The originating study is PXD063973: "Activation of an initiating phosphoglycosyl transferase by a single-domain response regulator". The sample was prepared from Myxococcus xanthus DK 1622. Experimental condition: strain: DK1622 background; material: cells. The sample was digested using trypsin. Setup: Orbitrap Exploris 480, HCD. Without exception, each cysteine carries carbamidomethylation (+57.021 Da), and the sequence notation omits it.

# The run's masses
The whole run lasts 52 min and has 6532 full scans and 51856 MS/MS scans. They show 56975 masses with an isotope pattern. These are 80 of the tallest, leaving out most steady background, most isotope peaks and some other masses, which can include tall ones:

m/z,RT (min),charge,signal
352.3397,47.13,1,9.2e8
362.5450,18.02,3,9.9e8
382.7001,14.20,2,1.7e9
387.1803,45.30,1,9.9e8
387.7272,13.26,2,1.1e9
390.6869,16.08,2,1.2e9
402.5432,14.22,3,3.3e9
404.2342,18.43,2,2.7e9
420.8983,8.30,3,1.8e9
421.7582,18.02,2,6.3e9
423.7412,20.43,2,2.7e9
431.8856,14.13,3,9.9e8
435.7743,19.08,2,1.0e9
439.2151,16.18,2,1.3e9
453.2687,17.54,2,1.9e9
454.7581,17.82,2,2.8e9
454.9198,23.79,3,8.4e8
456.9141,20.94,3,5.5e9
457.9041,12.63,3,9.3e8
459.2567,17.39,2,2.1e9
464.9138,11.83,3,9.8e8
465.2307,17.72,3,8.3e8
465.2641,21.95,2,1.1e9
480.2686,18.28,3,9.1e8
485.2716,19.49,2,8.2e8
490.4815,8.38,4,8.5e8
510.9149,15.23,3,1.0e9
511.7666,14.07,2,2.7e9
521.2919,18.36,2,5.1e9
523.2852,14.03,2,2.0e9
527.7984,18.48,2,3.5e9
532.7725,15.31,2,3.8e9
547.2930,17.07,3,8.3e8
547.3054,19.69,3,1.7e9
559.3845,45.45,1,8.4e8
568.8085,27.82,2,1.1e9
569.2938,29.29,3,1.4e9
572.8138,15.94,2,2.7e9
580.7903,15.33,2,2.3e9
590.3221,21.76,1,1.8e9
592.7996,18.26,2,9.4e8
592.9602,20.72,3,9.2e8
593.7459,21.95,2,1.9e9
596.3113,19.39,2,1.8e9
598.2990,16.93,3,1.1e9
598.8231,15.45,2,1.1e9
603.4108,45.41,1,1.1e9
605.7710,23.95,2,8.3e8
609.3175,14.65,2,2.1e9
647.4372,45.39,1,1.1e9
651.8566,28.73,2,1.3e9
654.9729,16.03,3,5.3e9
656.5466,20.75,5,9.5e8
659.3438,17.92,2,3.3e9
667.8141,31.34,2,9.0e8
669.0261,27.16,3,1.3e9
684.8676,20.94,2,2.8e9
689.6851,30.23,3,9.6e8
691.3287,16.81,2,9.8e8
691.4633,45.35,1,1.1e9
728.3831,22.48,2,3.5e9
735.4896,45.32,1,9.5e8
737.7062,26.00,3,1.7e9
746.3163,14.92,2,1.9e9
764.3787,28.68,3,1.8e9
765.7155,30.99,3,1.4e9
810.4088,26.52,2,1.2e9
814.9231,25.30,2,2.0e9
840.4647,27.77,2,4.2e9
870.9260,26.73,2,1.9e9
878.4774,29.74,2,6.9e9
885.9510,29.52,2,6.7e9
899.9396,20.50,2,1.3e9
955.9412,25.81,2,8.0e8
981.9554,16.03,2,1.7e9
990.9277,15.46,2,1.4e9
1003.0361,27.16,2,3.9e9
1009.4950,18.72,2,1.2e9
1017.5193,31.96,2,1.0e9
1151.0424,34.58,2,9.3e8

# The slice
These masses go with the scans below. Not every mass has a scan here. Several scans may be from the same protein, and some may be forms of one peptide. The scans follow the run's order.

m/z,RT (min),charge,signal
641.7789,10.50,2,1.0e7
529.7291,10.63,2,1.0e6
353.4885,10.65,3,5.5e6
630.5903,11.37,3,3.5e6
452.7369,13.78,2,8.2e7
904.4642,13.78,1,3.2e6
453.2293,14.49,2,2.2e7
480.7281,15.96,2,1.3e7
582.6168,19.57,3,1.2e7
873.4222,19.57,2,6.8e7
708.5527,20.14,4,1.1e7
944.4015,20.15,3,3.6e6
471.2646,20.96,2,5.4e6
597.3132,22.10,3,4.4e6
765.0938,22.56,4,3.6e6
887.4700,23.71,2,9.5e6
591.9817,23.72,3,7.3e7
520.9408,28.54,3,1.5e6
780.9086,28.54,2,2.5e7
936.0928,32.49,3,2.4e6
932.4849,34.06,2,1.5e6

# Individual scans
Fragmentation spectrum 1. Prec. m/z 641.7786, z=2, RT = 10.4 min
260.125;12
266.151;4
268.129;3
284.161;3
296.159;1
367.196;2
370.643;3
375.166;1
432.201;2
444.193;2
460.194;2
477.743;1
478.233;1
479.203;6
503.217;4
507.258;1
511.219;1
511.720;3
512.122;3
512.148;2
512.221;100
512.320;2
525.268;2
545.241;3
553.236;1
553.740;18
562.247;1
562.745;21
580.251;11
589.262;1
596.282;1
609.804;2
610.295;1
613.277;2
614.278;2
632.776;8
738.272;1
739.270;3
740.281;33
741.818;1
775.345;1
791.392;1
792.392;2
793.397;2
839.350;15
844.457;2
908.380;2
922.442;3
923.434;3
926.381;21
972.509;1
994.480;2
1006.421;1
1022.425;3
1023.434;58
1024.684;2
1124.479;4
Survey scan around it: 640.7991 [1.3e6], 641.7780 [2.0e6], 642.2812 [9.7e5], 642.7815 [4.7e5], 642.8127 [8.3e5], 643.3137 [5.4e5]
Suggested sequence: SATPSVCTGCSR
P(correct): 0.99
Identified fragments: b3 at 260.125 | internal-PSV-H2O at 266.151 | internal-PSV at 284.161 | y6²⁺ at 370.643 | internal-PSVC at 444.193 | y4 at 479.203 | y9-H2O²⁺ at 503.217 | y9²⁺ at 512.221 | b6-H2O at 525.268 | internal-PSVCT at 545.241 | y10-H2O²⁺ at 553.740 | y10²⁺ at 562.745 | y5 at 580.251 | y11-H2O²⁺ at 589.262 | parent-H2O²⁺ at 632.776 | y6 at 740.281 | y7 at 839.350 | y8-H2O at 908.380 | y8 at 926.381 | y9 at 1023.434 | y10 at 1124.479

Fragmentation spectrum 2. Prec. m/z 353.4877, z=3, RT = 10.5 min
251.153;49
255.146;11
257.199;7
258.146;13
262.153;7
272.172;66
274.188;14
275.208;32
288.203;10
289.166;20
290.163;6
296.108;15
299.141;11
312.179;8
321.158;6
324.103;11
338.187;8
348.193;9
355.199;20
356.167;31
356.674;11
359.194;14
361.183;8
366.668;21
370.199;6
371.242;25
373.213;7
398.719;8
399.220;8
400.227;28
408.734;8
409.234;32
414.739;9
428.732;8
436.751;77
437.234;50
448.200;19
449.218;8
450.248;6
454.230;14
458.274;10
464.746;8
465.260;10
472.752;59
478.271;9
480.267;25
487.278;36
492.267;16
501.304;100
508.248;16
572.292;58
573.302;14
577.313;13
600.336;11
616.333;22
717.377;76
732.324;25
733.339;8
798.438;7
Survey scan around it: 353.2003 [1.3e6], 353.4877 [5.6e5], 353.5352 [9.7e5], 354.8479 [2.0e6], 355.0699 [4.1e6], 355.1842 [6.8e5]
Suggested sequence: YYCYHPR
P(correct): 0.99
Identified fragments: y2-NH3 at 255.146 | y2 at 272.172 | a2 at 299.141 | y5²⁺ at 366.668 | y3 at 409.234 | y6²⁺ at 448.200 | y4 at 572.292 | y5 at 732.324

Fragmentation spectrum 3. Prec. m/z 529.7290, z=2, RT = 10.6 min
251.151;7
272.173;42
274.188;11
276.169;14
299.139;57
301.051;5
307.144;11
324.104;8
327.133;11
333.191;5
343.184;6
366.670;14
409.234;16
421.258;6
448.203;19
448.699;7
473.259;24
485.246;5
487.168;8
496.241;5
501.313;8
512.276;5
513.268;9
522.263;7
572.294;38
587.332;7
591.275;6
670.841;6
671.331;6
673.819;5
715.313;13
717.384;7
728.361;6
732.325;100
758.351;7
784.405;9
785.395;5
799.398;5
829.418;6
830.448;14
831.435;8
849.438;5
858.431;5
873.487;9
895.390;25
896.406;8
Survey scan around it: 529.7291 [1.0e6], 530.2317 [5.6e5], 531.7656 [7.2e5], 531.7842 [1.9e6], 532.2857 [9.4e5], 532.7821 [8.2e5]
Same neutral mass as scan 2, at another charge and at about the same time. The peaks in common include scan 2's y2, y3, y4, y5, y5²⁺ and y6²⁺.
Suggested sequence: YYCYHPR
P(correct): 0.98
Identified fragments: y2 at 272.173 | a2 at 299.139 | internal-YC at 324.104 | b2 at 327.133 | y5²⁺ at 366.670 | y3 at 409.234 | y6²⁺ at 448.203 | b3 at 487.168 | y4 at 572.294 | y5 at 732.325 | y6 at 895.390

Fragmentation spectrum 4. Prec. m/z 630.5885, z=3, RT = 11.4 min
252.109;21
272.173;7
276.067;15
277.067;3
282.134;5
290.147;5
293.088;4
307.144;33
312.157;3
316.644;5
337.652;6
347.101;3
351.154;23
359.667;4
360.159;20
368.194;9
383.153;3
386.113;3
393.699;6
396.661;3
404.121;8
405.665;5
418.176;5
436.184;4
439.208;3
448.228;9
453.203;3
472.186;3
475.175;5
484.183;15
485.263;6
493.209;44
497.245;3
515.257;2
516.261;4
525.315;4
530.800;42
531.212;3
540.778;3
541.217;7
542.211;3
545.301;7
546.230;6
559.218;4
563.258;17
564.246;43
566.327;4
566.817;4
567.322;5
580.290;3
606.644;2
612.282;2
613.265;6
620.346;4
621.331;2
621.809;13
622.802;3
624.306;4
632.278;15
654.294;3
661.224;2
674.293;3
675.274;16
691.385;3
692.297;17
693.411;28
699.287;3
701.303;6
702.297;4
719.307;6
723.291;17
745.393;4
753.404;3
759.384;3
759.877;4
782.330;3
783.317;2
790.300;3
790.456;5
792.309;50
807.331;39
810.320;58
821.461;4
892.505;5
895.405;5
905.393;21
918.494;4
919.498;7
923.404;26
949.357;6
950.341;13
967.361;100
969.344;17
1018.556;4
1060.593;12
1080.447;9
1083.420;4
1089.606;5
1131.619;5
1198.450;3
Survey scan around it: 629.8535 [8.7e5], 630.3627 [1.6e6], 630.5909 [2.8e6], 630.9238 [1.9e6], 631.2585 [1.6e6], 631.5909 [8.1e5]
Suggested sequence: NHPVDCSICDQAGECK
P(correct): 0.99
Identified fragments: b2 at 252.109 | internal-DC at 276.067 | b5²⁺ at 282.134 | y2 at 307.144 | internal-PVD at 312.157 | y6-H2O²⁺ at 337.652 | internal-GEC at 347.101 | b7-H2O²⁺ at 396.661 | internal-CDQ at 404.121 | b7²⁺ at 405.665 | y3-H2O at 418.176 | y3 at 436.184 | b4 at 448.228 | b8-H2O²⁺ at 453.203 | internal-PVDC at 472.186 | y8-H2O²⁺ at 475.175 | y8²⁺ at 484.183 | y4 at 493.209 | b9²⁺ at 542.211 | b5-NH3 at 546.230 | internal-PVDCS at 559.218 | b5 at 563.258 | y5 at 564.246 | y6-H2O at 674.293 | y6-NH3 at 675.274 | y6 at 692.297 | b12²⁺ at 699.287 | b6 at 723.291 | a7 at 782.330 | b14-H2O²⁺ at 783.317 | y7-NH3 at 790.300 | b14²⁺ at 792.309 | y7 at 807.331 | b7 at 810.320 | a8 at 895.405 | b8-H2O at 905.393 | b8 at 923.404 | y8-H2O at 949.357 | y8-NH3 at 950.341 | y8 at 967.361 | y9 at 1080.447 | b9 at 1083.420 | b10 at 1198.450

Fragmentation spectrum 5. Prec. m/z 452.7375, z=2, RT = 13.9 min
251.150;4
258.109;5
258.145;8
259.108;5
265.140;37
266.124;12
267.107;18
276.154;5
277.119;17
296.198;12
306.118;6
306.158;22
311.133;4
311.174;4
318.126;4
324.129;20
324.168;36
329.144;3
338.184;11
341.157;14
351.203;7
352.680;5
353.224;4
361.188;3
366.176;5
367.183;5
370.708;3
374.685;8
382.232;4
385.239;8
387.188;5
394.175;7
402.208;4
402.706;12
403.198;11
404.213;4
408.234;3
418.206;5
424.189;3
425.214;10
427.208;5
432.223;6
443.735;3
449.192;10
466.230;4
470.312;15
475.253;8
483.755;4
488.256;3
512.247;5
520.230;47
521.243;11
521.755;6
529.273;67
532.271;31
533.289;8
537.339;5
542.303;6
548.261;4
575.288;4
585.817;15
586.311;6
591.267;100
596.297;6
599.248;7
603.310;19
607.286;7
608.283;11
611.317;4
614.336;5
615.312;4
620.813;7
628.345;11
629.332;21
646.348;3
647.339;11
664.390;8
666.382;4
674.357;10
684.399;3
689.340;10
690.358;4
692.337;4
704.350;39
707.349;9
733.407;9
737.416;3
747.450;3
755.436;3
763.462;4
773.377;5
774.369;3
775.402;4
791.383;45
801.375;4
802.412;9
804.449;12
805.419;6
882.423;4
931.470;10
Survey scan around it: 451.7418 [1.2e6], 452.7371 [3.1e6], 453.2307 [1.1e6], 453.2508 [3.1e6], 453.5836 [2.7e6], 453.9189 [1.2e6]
Suggested sequence: LSIAANCR
P(correct): 0.99
Identified fragments: b3-H2O at 296.198 | y2-NH3 at 318.126 | y6²⁺ at 352.680 | y7-H2O²⁺ at 387.188 | parent-H2O²⁺ at 443.735 | y3 at 449.192 | y4 at 520.230 | y5 at 591.267 | y6 at 704.350 | y7-H2O at 773.377 | y7 at 791.383

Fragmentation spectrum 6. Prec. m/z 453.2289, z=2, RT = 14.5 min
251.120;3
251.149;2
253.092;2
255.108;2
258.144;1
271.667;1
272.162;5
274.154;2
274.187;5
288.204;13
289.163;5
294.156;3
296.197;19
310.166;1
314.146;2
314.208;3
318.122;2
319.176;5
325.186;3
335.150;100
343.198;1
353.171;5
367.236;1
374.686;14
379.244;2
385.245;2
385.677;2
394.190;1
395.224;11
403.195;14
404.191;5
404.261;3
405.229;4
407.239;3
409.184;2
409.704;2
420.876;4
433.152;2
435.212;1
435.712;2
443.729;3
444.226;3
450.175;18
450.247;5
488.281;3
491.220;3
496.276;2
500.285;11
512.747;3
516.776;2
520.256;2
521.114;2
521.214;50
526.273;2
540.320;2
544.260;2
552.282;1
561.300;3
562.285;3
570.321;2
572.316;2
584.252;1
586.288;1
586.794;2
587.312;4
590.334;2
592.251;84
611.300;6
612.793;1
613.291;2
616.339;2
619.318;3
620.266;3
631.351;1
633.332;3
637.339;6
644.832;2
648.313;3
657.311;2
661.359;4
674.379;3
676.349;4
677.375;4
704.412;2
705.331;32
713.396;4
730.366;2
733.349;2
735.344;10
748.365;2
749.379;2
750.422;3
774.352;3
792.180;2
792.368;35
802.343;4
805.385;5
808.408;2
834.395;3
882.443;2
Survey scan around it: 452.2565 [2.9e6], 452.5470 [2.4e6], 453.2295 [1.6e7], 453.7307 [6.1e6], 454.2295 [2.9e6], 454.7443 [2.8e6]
Against scan 5, this peptide measures about 0.98 Da heavier. Moved by the same mass, divided by the ion's charge: that scan's y3 to 450.175, y4 to 521.214, y5 to 592.251, y6 to 705.331, y6²⁺ to 353.171.
Suggested sequence: LSIAAN[+0.9840]CR
P(correct): 0.99
Identified fragments: internal-SIA at 272.162 | b3-H2O at 296.197 | b3 at 314.208 | y2-NH3 at 318.122 | y2 at 335.150 | internal-SIAA at 343.198 | y6²⁺ at 353.171 | b4-H2O at 367.236 | b4 at 385.245 | y3-NH3 at 433.152 | parent-H2O²⁺ at 444.226 | y3 at 450.175 | y4 at 521.214 | y5 at 592.251 | y6 at 705.331 | y7-H2O at 774.352 | y7 at 792.368

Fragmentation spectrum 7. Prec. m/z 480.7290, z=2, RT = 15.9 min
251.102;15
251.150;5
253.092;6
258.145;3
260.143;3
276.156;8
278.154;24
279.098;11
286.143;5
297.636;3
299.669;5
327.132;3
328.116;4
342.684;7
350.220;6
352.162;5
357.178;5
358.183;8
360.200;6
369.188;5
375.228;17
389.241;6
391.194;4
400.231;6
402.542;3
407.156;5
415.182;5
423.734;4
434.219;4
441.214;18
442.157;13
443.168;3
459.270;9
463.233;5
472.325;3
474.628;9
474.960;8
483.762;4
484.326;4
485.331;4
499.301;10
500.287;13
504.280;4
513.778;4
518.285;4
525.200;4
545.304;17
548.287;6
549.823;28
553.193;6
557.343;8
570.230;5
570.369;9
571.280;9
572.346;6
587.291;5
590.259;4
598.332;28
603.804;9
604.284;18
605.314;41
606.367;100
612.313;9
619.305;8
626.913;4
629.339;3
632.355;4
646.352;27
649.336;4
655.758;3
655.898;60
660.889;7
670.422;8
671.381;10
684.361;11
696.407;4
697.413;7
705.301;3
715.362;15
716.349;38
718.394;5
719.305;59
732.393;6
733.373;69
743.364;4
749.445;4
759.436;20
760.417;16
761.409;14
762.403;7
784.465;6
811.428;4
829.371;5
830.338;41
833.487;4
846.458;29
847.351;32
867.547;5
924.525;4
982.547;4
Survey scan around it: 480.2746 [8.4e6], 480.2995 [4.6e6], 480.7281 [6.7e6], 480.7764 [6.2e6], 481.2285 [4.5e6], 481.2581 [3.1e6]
Suggested sequence: LQDYYMK
P(correct): 0.99
Identified fragments: y2-H2O at 260.143 | y2 at 278.154 | b3 at 357.178 | y6-H2O²⁺ at 415.182 | y3 at 441.214 | y4 at 604.284 | y5 at 719.305 | y6-H2O at 829.371 | y6-NH3 at 830.338 | y6 at 847.351

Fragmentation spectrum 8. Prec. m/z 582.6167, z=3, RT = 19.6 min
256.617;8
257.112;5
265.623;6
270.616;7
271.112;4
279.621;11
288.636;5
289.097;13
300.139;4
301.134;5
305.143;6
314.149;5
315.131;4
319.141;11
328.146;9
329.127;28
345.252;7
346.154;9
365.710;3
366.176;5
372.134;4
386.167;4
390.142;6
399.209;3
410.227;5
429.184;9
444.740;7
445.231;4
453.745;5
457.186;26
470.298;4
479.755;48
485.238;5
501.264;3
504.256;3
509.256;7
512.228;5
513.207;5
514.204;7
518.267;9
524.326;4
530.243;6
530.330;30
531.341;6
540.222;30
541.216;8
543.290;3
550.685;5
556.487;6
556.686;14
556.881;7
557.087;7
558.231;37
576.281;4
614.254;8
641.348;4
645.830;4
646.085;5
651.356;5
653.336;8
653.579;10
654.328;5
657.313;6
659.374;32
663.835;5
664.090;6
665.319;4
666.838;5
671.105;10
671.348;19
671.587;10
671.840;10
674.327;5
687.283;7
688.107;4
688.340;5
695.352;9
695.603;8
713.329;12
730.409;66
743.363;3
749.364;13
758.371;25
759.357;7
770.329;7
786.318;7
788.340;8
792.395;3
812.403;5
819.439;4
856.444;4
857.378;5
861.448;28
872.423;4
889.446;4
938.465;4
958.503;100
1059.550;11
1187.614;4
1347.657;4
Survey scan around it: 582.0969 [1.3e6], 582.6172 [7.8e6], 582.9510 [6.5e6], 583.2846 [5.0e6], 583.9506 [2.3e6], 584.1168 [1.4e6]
Suggested sequence: MVPACQTPMAEGQVVK
P(correct): 0.99
Identified fragments: internal-CQ at 289.097 | internal-PMA at 300.139 | internal-EGQ at 315.131 | internal-PAC at 329.127 | y3 at 345.252 | y7²⁺ at 365.710 | internal-CQT-H2O at 372.134 | internal-AEGQ at 386.167 | internal-CQT at 390.142 | b4 at 399.209 | internal-PMAE at 429.184 | internal-PACQ at 457.186 | y9²⁺ at 479.755 | y5 at 530.330 | internal-PACQT at 558.231 | y6 at 659.374 | y12-H2O²⁺ at 665.319 | y12²⁺ at 674.327 | y7 at 730.409 | y14-H2O²⁺ at 749.364 | y14²⁺ at 758.371 | b7-H2O at 770.329 | b7 at 788.340 | y8 at 861.448 | y9 at 958.503 | y10 at 1059.550 | y11 at 1187.614 | y12 at 1347.657

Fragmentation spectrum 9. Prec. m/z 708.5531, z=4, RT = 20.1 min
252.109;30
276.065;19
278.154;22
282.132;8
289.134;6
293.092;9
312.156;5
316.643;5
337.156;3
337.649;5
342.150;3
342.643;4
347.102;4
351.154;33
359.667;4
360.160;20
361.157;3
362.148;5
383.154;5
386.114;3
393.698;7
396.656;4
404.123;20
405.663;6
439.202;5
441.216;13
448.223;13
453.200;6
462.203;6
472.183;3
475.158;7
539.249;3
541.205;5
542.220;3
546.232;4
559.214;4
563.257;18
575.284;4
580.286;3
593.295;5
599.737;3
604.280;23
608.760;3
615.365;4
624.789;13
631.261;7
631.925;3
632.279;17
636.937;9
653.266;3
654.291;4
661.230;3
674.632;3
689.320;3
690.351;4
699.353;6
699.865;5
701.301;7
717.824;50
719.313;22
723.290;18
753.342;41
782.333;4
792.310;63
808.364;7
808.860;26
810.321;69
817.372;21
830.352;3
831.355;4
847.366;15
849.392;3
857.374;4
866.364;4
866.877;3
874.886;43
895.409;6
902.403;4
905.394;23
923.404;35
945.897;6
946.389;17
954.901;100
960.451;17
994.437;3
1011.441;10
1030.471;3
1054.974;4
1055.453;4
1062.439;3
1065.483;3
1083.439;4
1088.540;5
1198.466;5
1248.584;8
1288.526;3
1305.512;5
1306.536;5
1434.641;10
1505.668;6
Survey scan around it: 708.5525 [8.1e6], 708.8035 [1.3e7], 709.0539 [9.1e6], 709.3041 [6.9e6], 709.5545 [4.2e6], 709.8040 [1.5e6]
Against scan 4, the neutral mass is about 941.44 Da heavier. Shared peaks include that scan's b6, b7, b7²⁺, b8, b9, b9²⁺, b10 and b14²⁺. Shifted by that mass, divided by the ion's charge: scan 4's y2 to 1248.584 (y9 here), y4 to 1434.641 (y11 here), y5 to 1505.668 (y12 here), y8²⁺ to 954.901 (y15²⁺ here).
Suggested sequence: NHPVDCSICDQAGECKLQDYYMK
P(correct): 0.99
Identified fragments: b2 at 252.109 | internal-DC at 276.065 | y2 at 278.154 | b5²⁺ at 282.132 | internal-CK at 289.134 | internal-PVD at 312.156 | internal-GEC at 347.102 | y5-H2O²⁺ at 351.154 | y5²⁺ at 360.160 | internal-CSI at 361.157 | b6²⁺ at 362.148 | b7-H2O²⁺ at 396.656 | internal-CDQ at 404.123 | b7²⁺ at 405.663 | y3 at 441.216 | b8-H2O²⁺ at 453.200 | b8²⁺ at 462.203 | internal-PVDC at 472.183 | internal-CDQA at 475.158 | b9²⁺ at 542.220 | b5-NH3 at 546.232 | b5 at 563.257 | b10²⁺ at 599.737 | y4 at 604.280 | y9²⁺ at 624.789 | y15³⁺ at 636.937 | y16³⁺ at 674.632 | y10²⁺ at 689.320 | y5-H2O at 701.301 | y11²⁺ at 717.824 | y5 at 719.313 | b6 at 723.290 | y12²⁺ at 753.342 | b14²⁺ at 792.310 | y13-H2O²⁺ at 808.364 | y13-NH3²⁺ at 808.860 | b7 at 810.321 | y13²⁺ at 817.372 | y6 at 847.366 | y14-NH3²⁺ at 866.364 | y14²⁺ at 874.886 | a8 at 895.409 | b8-H2O at 905.394 | b8 at 923.404 | y15-H2O²⁺ at 945.897 | y15-NH3²⁺ at 946.389 | y15²⁺ at 954.901 | y7 at 960.451 | y16²⁺ at 1011.441 | b9 at 1083.439 | y8 at 1088.540 | b10 at 1198.466 | y9 at 1248.584 | y11 at 1434.641 | y12 at 1505.668

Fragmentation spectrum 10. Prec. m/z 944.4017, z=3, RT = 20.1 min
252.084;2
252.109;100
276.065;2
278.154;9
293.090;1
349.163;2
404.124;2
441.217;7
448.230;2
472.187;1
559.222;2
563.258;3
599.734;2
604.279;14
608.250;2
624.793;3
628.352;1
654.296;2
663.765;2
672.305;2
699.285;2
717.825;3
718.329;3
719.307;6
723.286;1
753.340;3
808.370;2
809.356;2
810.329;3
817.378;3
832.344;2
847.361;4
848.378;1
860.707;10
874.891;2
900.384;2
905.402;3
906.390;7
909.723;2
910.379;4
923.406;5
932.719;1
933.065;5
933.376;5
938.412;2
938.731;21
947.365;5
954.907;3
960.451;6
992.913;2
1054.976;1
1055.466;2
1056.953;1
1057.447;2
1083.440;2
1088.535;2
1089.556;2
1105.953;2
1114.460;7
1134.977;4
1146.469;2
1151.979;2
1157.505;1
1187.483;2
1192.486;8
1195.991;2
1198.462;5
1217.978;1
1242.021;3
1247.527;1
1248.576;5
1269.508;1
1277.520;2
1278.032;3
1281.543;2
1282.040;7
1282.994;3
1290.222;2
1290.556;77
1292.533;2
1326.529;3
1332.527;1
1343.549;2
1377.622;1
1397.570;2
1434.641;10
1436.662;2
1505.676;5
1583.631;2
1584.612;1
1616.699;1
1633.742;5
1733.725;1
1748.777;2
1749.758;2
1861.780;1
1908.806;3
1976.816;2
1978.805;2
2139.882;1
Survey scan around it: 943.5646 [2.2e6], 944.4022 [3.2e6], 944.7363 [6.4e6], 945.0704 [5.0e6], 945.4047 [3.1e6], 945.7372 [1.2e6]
The same neutral mass as scan 9, in a different charge state and at about the same time. The peaks in common include that scan's y9²⁺, y11, y11²⁺, y12, y12²⁺, y13²⁺, y14²⁺ and y15²⁺.
Suggested sequence: NHPVDCSICDQAGECKLQDYYMK
P(correct): 0.99
Identified fragments: b2 at 252.109 | internal-DC at 276.065 | y2 at 278.154 | b3 at 349.163 | internal-CDQ at 404.124 | y3 at 441.217 | b4 at 448.230 | internal-PVDC at 472.187 | internal-PVDCS at 559.222 | b5 at 563.258 | b10²⁺ at 599.734 | y4 at 604.279 | y9²⁺ at 624.793 | b11²⁺ at 663.765 | internal-PVDCSI at 672.305 | b12²⁺ at 699.285 | y11²⁺ at 717.825 | y11²⁺ isotope at 718.329 | y5 at 719.307 | b6 at 723.286 | y12²⁺ at 753.340 | y13-H2O²⁺ at 808.370 | b7 at 810.329 | y13²⁺ at 817.378 | y6 at 847.361 | y21³⁺ at 860.707 | y14²⁺ at 874.891 | b8-H2O at 905.402 | b8-NH3 at 906.390 | b8 at 923.406 | parent-H2O³⁺ at 938.412 | parent-NH3³⁺ at 938.731 | y15²⁺ at 954.907 | y7 at 960.451 | b17²⁺ at 992.913 | y17²⁺ at 1054.976 | b18²⁺ at 1056.953 | b18²⁺ isotope at 1057.447 | b9 at 1083.440 | y8 at 1088.535 | b19-NH3²⁺ at 1105.953 | b19²⁺ at 1114.460 | y18²⁺ at 1134.977 | b20-NH3²⁺ at 1187.483 | y19²⁺ at 1192.486 | b20²⁺ at 1195.991 | b10 at 1198.462 | y20²⁺ at 1242.021 | y9 at 1248.576 | b21²⁺ at 1277.520 | b21²⁺ isotope at 1278.032 | y21-H2O²⁺ at 1281.543 | y21-NH3²⁺ at 1282.040 | y21²⁺ at 1290.556 | b11 at 1326.529 | y10 at 1377.622 | b12 at 1397.570 | y11 at 1434.641 | y12 at 1505.676 | b14 at 1583.631 | y13-NH3 at 1616.699 | y13 at 1633.742 | y14 at 1748.777 | y15 at 1908.806

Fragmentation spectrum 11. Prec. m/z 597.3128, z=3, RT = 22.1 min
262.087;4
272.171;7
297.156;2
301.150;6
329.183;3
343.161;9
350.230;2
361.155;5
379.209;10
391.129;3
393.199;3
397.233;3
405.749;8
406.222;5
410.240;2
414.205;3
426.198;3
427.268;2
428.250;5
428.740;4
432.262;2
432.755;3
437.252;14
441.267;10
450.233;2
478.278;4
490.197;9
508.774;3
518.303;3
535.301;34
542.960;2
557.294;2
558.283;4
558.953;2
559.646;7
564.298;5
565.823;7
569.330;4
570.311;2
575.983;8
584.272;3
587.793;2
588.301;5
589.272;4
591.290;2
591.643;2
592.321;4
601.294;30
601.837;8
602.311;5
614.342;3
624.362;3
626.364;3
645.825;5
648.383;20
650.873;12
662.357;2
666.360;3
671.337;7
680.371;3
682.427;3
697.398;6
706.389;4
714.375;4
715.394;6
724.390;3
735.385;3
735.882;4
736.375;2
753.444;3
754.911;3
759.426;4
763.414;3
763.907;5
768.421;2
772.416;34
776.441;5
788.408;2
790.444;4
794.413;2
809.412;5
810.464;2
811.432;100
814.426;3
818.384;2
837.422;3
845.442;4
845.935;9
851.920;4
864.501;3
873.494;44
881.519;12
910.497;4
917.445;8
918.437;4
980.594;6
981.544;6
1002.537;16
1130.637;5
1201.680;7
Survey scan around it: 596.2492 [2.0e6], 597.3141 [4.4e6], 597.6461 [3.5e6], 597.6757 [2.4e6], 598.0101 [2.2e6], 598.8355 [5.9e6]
Suggested sequence: VM[+15.9949]NEVAKEPQLGVFGR
P(correct): 0.99
Identified fragments: internal-M[+15.9949]N at 262.087 | b3-CH4SO at 297.156 | internal-AKE at 329.183 | internal-NEV at 343.161 | b3 at 361.155 | y3 at 379.209 | internal-M[+15.9949]NE at 391.129 | b4-CH4SO at 426.198 | internal-EVAK at 428.250 | y8-NH3²⁺ at 428.740 | y8²⁺ at 437.252 | y4 at 478.278 | b4 at 490.197 | y5 at 535.301 | y10²⁺ at 565.823 | parent-CH4SO³⁺ at 575.983 | b5 at 589.272 | parent-NH3³⁺ at 591.643 | y6 at 648.383 | y12²⁺ at 650.873 | y13-H2O²⁺ at 706.389 | y13²⁺ at 715.394 | y14-H2O²⁺ at 763.414 | y14-NH3²⁺ at 763.907 | y14²⁺ at 772.416 | y7 at 776.441 | y15-NH3²⁺ at 837.422 | y15²⁺ at 845.935 | y8 at 873.494 | b8 at 917.445 | y9 at 1002.537 | y10 at 1130.637 | y11 at 1201.680

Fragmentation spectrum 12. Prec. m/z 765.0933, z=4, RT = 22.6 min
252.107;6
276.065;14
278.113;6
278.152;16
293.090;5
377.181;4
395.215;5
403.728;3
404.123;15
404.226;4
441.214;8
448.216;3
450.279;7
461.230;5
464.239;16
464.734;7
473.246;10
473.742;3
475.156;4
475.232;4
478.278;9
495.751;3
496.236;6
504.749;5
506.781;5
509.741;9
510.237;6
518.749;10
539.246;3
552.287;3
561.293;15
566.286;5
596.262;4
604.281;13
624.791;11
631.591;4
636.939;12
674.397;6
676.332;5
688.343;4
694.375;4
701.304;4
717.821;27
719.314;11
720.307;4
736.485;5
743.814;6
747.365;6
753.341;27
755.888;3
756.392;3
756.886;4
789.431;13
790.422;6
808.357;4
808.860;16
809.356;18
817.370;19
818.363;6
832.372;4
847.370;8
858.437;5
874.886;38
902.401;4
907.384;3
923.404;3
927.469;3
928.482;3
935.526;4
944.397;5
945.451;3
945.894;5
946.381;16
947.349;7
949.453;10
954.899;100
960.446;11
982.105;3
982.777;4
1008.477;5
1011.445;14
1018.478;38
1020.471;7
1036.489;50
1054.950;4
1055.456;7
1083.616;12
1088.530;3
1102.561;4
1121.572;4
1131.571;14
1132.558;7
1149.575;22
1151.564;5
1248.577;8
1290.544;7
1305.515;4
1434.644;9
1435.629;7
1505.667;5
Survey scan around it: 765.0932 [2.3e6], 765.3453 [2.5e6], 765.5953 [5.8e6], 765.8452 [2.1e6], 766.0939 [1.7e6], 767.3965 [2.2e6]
Against scan 9, the neutral mass is about 226.16 Da heavier. The peaks in common include scan 9's y11²⁺, y12, y12²⁺, y13²⁺, y14²⁺, y15²⁺, y15³⁺ and y16²⁺. Moved by the same mass, divided by the ion's charge: that scan's b2 to 478.278 (b4 here), b5 to 789.431 (b7 here), b5²⁺ to 395.215 (b7²⁺ here), b6 to 949.453 (b8 here), b6²⁺ to 475.232 (b8²⁺ here).
Suggested sequence: LLNHPVDCSICDQAGECKLQDYYMK
P(correct): 0.99
Identified fragments: internal-NH at 252.107 | internal-DC at 276.065 | y2 at 278.152 | b7²⁺ at 395.215 | internal-CDQ at 404.123 | y3 at 441.214 | a4 at 450.279 | b8²⁺ at 475.232 | b4 at 478.278 | b9-H2O²⁺ at 509.741 | b9-NH3²⁺ at 510.237 | b9²⁺ at 518.749 | b10-H2O²⁺ at 566.286 | y4 at 604.281 | y9²⁺ at 624.791 | y15³⁺ at 636.939 | b6 at 674.397 | y5-H2O at 701.304 | y11²⁺ at 717.821 | y5 at 719.314 | y12²⁺ at 753.341 | b7 at 789.431 | y13-H2O²⁺ at 808.357 | y13-NH3²⁺ at 808.860 | y13-NH3²⁺ isotope at 809.356 | y13²⁺ at 817.370 | b15-NH3²⁺ at 832.372 | y6 at 847.370 | y14²⁺ at 874.886 | y23³⁺ at 944.397 | y15-H2O²⁺ at 945.894 | y15-NH3²⁺ at 946.381 | b8 at 949.453 | y15²⁺ at 954.899 | y7 at 960.446 | y24³⁺ at 982.105 | y16²⁺ at 1011.445 | b9-H2O at 1018.478 | b9 at 1036.489 | y17²⁺ at 1054.950 | y17²⁺ isotope at 1055.456 | y8 at 1088.530 | a10 at 1121.572 | b10-H2O at 1131.571 | b10-NH3 at 1132.558 | b10 at 1149.575 | y9 at 1248.577 | y21²⁺ at 1290.544 | y11 at 1434.644 | y12 at 1505.667

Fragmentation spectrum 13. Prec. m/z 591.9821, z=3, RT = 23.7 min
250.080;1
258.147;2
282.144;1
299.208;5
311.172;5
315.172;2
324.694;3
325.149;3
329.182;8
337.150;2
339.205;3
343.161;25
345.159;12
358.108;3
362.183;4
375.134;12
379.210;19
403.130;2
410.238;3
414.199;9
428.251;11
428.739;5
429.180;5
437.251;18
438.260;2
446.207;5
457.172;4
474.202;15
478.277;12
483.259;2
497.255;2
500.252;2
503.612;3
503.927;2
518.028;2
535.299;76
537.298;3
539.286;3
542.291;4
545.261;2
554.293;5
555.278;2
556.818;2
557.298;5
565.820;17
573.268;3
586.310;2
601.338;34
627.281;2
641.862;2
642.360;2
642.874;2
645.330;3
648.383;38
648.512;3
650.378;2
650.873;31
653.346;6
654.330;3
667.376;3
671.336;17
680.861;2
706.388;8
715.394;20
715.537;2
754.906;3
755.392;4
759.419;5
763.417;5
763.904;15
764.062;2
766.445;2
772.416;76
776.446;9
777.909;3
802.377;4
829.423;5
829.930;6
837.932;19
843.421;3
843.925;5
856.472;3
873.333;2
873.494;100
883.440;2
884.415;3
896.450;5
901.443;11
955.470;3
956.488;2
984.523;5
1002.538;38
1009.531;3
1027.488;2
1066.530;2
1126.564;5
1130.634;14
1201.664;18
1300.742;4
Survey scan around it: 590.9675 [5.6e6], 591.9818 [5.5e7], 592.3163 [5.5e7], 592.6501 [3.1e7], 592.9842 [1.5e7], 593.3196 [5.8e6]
Relative to scan 11, this peptide measures about 15.99 Da lighter. The peaks in common include scan 11's y8, y8²⁺, y9, y10, y10²⁺, y11, y12²⁺ and y13²⁺. Moved by the same mass, divided by the ion's charge: that scan's b3 to 345.159, b4 to 474.202, b5 to 573.268, b8 to 901.443, y15²⁺ to 837.932.
Suggested sequence: VMNEVAKEPQLGVFGR
P(correct): 0.99
Identified fragments: internal-KE at 258.147 | internal-VAK at 299.208 | internal-AKE-H2O at 311.172 | y6²⁺ at 324.694 | internal-NEV-H2O at 325.149 | internal-AKE at 329.182 | internal-PQL at 339.205 | internal-NEV at 343.161 | b3 at 345.159 | y3-NH3 at 362.183 | internal-MNE at 375.134 | y3 at 379.210 | internal-NEVA at 414.199 | internal-EVAK at 428.251 | y8-NH3²⁺ at 428.739 | y8²⁺ at 437.251 | a4 at 446.207 | b4-NH3 at 457.172 | b4 at 474.202 | y4 at 478.277 | internal-KEPQ at 483.259 | y5 at 535.299 | y10-H2O²⁺ at 556.818 | y10²⁺ at 565.820 | b5 at 573.268 | parent-NH3³⁺ at 586.310 | y11²⁺ at 601.338 | b6-NH3 at 627.281 | y12-H2O²⁺ at 641.862 | y12-NH3²⁺ at 642.360 | y6 at 648.383 | y12²⁺ at 650.873 | y13-H2O²⁺ at 706.388 | y13²⁺ at 715.394 | y7-NH3 at 759.419 | y14-H2O²⁺ at 763.417 | y14-NH3²⁺ at 763.904 | y7 at 776.446 | y15-NH3²⁺ at 829.423 | y15-NH3²⁺ isotope at 829.930 | y15²⁺ at 837.932 | y8-NH3 at 856.472 | y8 at 873.494 | b8-H2O at 883.440 | b8-NH3 at 884.415 | b8 at 901.443 | y9-H2O at 984.523 | y9 at 1002.538 | b10 at 1126.564 | y10 at 1130.634 | y11 at 1201.664 | y12 at 1300.742

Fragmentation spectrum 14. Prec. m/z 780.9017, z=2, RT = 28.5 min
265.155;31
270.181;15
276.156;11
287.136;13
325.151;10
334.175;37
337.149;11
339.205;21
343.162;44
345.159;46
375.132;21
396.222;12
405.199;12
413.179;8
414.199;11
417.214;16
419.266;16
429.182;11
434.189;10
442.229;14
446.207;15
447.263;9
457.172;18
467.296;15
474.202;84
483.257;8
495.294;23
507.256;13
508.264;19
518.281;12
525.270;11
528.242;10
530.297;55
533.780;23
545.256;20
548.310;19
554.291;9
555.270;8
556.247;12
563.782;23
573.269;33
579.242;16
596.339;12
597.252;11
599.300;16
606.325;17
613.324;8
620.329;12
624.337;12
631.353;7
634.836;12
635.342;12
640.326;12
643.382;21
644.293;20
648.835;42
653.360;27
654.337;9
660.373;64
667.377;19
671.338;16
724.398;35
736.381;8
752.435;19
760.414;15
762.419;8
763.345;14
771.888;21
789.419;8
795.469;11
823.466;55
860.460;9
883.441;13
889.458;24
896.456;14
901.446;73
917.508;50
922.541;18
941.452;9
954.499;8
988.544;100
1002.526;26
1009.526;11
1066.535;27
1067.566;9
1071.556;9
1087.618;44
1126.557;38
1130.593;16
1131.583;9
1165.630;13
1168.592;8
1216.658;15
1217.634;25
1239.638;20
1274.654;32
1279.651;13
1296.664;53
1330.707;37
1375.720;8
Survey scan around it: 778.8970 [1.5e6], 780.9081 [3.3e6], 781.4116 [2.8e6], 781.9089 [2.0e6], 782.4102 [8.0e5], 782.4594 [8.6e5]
Compared with scan 13, this peptide measures about 213.14 Da lighter. The peaks in common include scan 13's b3, b4, b5, b8 and b10. Shifted by that mass: that scan's y8 to 660.373 (y6 here), y9 to 789.419 (y7 here), y10 to 917.508 (y8 here), y11 to 988.544 (y9 here), y12 to 1087.618 (y10 here).
Suggested sequence: VMNEVAKEPQLGVF
P(correct): 0.90
Identified fragments: y2 at 265.155 | internal-LGV at 270.181 | internal-NEV-H2O at 325.151 | internal-PQL at 339.205 | internal-NEV at 343.162 | b3 at 345.159 | internal-MNE at 375.132 | internal-PQLG at 396.222 | internal-NEVA at 414.199 | a4 at 446.207 | b4-NH3 at 457.172 | b4 at 474.202 | internal-KEPQ at 483.257 | internal-PQLGV at 495.294 | b5-NH3 at 556.247 | b10²⁺ at 563.782 | b5 at 573.269 | b11²⁺ at 620.329 | b12-NH3²⁺ at 640.326 | b12²⁺ at 648.835 | y6 at 660.373 | y7 at 789.419 | b8-H2O at 883.441 | b8 at 901.446 | y8 at 917.508 | y9 at 988.544 | y10 at 1087.618 | b10 at 1126.557 | y11 at 1216.658 | b11 at 1239.638 | b12 at 1296.664 | y12 at 1330.707

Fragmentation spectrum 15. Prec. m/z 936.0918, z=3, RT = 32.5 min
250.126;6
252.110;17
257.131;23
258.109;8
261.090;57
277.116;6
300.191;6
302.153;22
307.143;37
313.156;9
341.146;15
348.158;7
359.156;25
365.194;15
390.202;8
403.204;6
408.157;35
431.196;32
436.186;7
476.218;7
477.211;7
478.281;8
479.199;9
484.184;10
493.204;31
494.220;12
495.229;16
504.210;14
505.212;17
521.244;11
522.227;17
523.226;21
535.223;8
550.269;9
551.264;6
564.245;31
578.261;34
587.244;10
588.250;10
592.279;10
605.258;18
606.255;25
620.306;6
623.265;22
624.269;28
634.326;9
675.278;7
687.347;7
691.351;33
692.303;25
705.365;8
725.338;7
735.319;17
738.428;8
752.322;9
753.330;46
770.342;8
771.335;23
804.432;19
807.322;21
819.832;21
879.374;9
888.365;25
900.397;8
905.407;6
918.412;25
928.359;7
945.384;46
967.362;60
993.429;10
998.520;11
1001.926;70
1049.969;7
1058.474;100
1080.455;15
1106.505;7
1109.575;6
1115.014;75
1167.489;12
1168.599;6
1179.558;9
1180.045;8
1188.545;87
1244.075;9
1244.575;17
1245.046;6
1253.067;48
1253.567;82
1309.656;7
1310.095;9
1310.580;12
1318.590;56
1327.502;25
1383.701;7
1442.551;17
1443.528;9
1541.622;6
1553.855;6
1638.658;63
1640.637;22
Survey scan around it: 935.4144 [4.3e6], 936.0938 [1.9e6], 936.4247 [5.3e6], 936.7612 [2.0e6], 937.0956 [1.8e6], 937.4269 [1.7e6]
Compared with scan 4, this peptide measures about 916.51 Da heavier. Recurring here: scan 4's y3, y4, y5, y6, y7, y8, y8²⁺ and y9.
Suggested sequence: AVMEFLLLNHPVDCSICDQAGECK
P(correct): 0.99
Identified fragments: internal-NH at 252.110 | internal-AGE at 258.109 | internal-ME at 261.090 | internal-EF at 277.116 | b3 at 302.153 | y2 at 307.143 | internal-LNH at 365.194 | internal-EFL at 390.202 | a4 at 403.204 | internal-MEF at 408.157 | b4 at 431.196 | y3 at 436.186 | internal-LLNH at 478.281 | y8²⁺ at 484.184 | y4 at 493.204 | internal-MEFL at 521.244 | a5 at 550.269 | y5 at 564.245 | b5 at 578.261 | y6-NH3 at 675.278 | b6 at 691.351 | y6 at 692.303 | b7 at 804.432 | y7 at 807.322 | y14²⁺ at 819.832 | y15²⁺ at 888.365 | y16²⁺ at 945.384 | y8 at 967.362 | y17²⁺ at 1001.926 | y18²⁺ at 1058.474 | y9 at 1080.455 | y19-NH3²⁺ at 1106.505 | y19²⁺ at 1115.014 | y10 at 1167.489 | y20-NH3²⁺ at 1180.045 | y20²⁺ at 1188.545 | y21-H2O²⁺ at 1244.075 | y21-H2O²⁺ isotope at 1244.575 | y21²⁺ at 1253.067 | y21²⁺ isotope at 1253.567 | y22²⁺ at 1318.590 | y11 at 1327.502 | y12 at 1442.551 | y13 at 1541.622 | y14 at 1638.658

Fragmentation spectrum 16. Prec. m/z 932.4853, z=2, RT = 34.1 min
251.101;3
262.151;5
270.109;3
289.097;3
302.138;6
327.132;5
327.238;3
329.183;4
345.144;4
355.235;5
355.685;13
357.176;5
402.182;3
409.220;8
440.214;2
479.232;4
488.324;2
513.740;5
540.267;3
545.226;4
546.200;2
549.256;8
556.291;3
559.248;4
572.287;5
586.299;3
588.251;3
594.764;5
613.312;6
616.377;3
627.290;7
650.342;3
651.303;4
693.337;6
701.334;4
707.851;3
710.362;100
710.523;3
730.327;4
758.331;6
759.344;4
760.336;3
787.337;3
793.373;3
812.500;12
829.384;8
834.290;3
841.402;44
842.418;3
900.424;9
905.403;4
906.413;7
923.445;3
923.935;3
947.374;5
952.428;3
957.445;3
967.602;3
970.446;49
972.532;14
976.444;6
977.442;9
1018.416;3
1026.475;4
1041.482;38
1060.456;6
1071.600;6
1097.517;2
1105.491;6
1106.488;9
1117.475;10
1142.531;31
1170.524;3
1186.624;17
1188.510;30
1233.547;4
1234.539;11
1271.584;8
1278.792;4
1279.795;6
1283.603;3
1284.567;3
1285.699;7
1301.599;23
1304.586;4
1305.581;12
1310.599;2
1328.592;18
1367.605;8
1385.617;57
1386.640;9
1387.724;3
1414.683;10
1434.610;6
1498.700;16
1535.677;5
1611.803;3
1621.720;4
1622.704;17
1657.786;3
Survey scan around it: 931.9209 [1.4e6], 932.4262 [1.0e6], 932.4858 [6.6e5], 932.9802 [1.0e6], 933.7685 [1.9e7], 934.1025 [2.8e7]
Suggested sequence: YSLNTVDVCPVGALLSR
P(correct): 0.85
Also possible: anything else (confidence 0.15)
Identified fragments: b2 at 251.101 | y2 at 262.151 | y4 at 488.324 | y6 at 616.377 | b7 at 793.373 | y8 at 812.500 | y9 at 972.532 | y10 at 1071.600 | y11 at 1186.624 | y12 at 1285.699

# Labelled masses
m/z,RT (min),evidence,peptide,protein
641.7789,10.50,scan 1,SATPSVCTGCSR,2Fe-2S iron-sulfur cluster binding domain-containing protein (A0A7Y4ILJ2)
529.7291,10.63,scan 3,YYCYHPR,2Fe-2S iron-sulfur cluster binding domain-containing protein (A0A7Y4ILJ2)
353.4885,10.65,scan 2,YYCYHPR,2Fe-2S iron-sulfur cluster binding domain-containing protein (A0A7Y4ILJ2)
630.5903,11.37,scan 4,NHPVDCSICDQAGECK,2Fe-2S iron-sulfur cluster binding domain-containing protein (A0A7Y4ILJ2)
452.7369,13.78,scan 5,LSIAANCR,2Fe-2S iron-sulfur cluster binding domain-containing protein (A0A7Y4ILJ2)
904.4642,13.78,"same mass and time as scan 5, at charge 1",LSIAANCR,2Fe-2S iron-sulfur cluster binding domain-containing protein (A0A7Y4ILJ2)
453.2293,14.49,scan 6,LSIAAN[+0.9840]CR,2Fe-2S iron-sulfur cluster binding domain-containing protein (A0A7Y4ILJ2)
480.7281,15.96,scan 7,LQDYYMK,2Fe-2S iron-sulfur cluster binding domain-containing protein (A0A7Y4ILJ2)
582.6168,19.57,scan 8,MVPACQTPMAEGQVVK,2Fe-2S iron-sulfur cluster binding domain-containing protein (A0A7Y4ILJ2)
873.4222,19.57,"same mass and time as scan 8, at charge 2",MVPACQTPMAEGQVVK,2Fe-2S iron-sulfur cluster binding domain-containing protein (A0A7Y4ILJ2)
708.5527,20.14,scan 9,NHPVDCSICDQAGECKLQDYYMK,2Fe-2S iron-sulfur cluster binding domain-containing protein (A0A7Y4ILJ2)
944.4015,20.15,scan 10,NHPVDCSICDQAGECKLQDYYMK,2Fe-2S iron-sulfur cluster binding domain-containing protein (A0A7Y4ILJ2)
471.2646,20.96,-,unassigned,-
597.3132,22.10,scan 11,VM[+15.9949]NEVAKEPQLGVFGR,2Fe-2S iron-sulfur cluster binding domain-containing protein (A0A7Y4ILJ2)
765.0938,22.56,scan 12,LLNHPVDCSICDQAGECKLQDYYMK,2Fe-2S iron-sulfur cluster binding domain-containing protein (A0A7Y4ILJ2)
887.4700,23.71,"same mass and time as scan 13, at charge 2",VMNEVAKEPQLGVFGR,2Fe-2S iron-sulfur cluster binding domain-containing protein (A0A7Y4ILJ2)
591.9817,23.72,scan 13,VMNEVAKEPQLGVFGR,2Fe-2S iron-sulfur cluster binding domain-containing protein (A0A7Y4ILJ2)
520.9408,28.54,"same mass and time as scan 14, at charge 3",VMNEVAKEPQLGVF,2Fe-2S iron-sulfur cluster binding domain-containing protein (A0A7Y4ILJ2)
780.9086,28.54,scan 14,VMNEVAKEPQLGVF,2Fe-2S iron-sulfur cluster binding domain-containing protein (A0A7Y4ILJ2)
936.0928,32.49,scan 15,AVMEFLLLNHPVDCSICDQAGECK,2Fe-2S iron-sulfur cluster binding domain-containing protein (A0A7Y4ILJ2)
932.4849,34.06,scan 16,YSLNTVDVCPVGALLSR,2Fe-2S iron-sulfur cluster binding domain-containing protein (A0A7Y4ILJ2)

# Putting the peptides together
- Scans 1, 2, 3, 4, 5, 6, 7, 8, 9, 10, 11, 12, 13, 14, 15 and 16: 12 peptides of 2Fe-2S iron-sulfur cluster binding domain-containing protein (HNV28_23970, A0A7Y4ILJ2). These scans cover residues 106-120, 132-147, 159-189, 230-245, 263-279 and 291-302 of its 626 residues.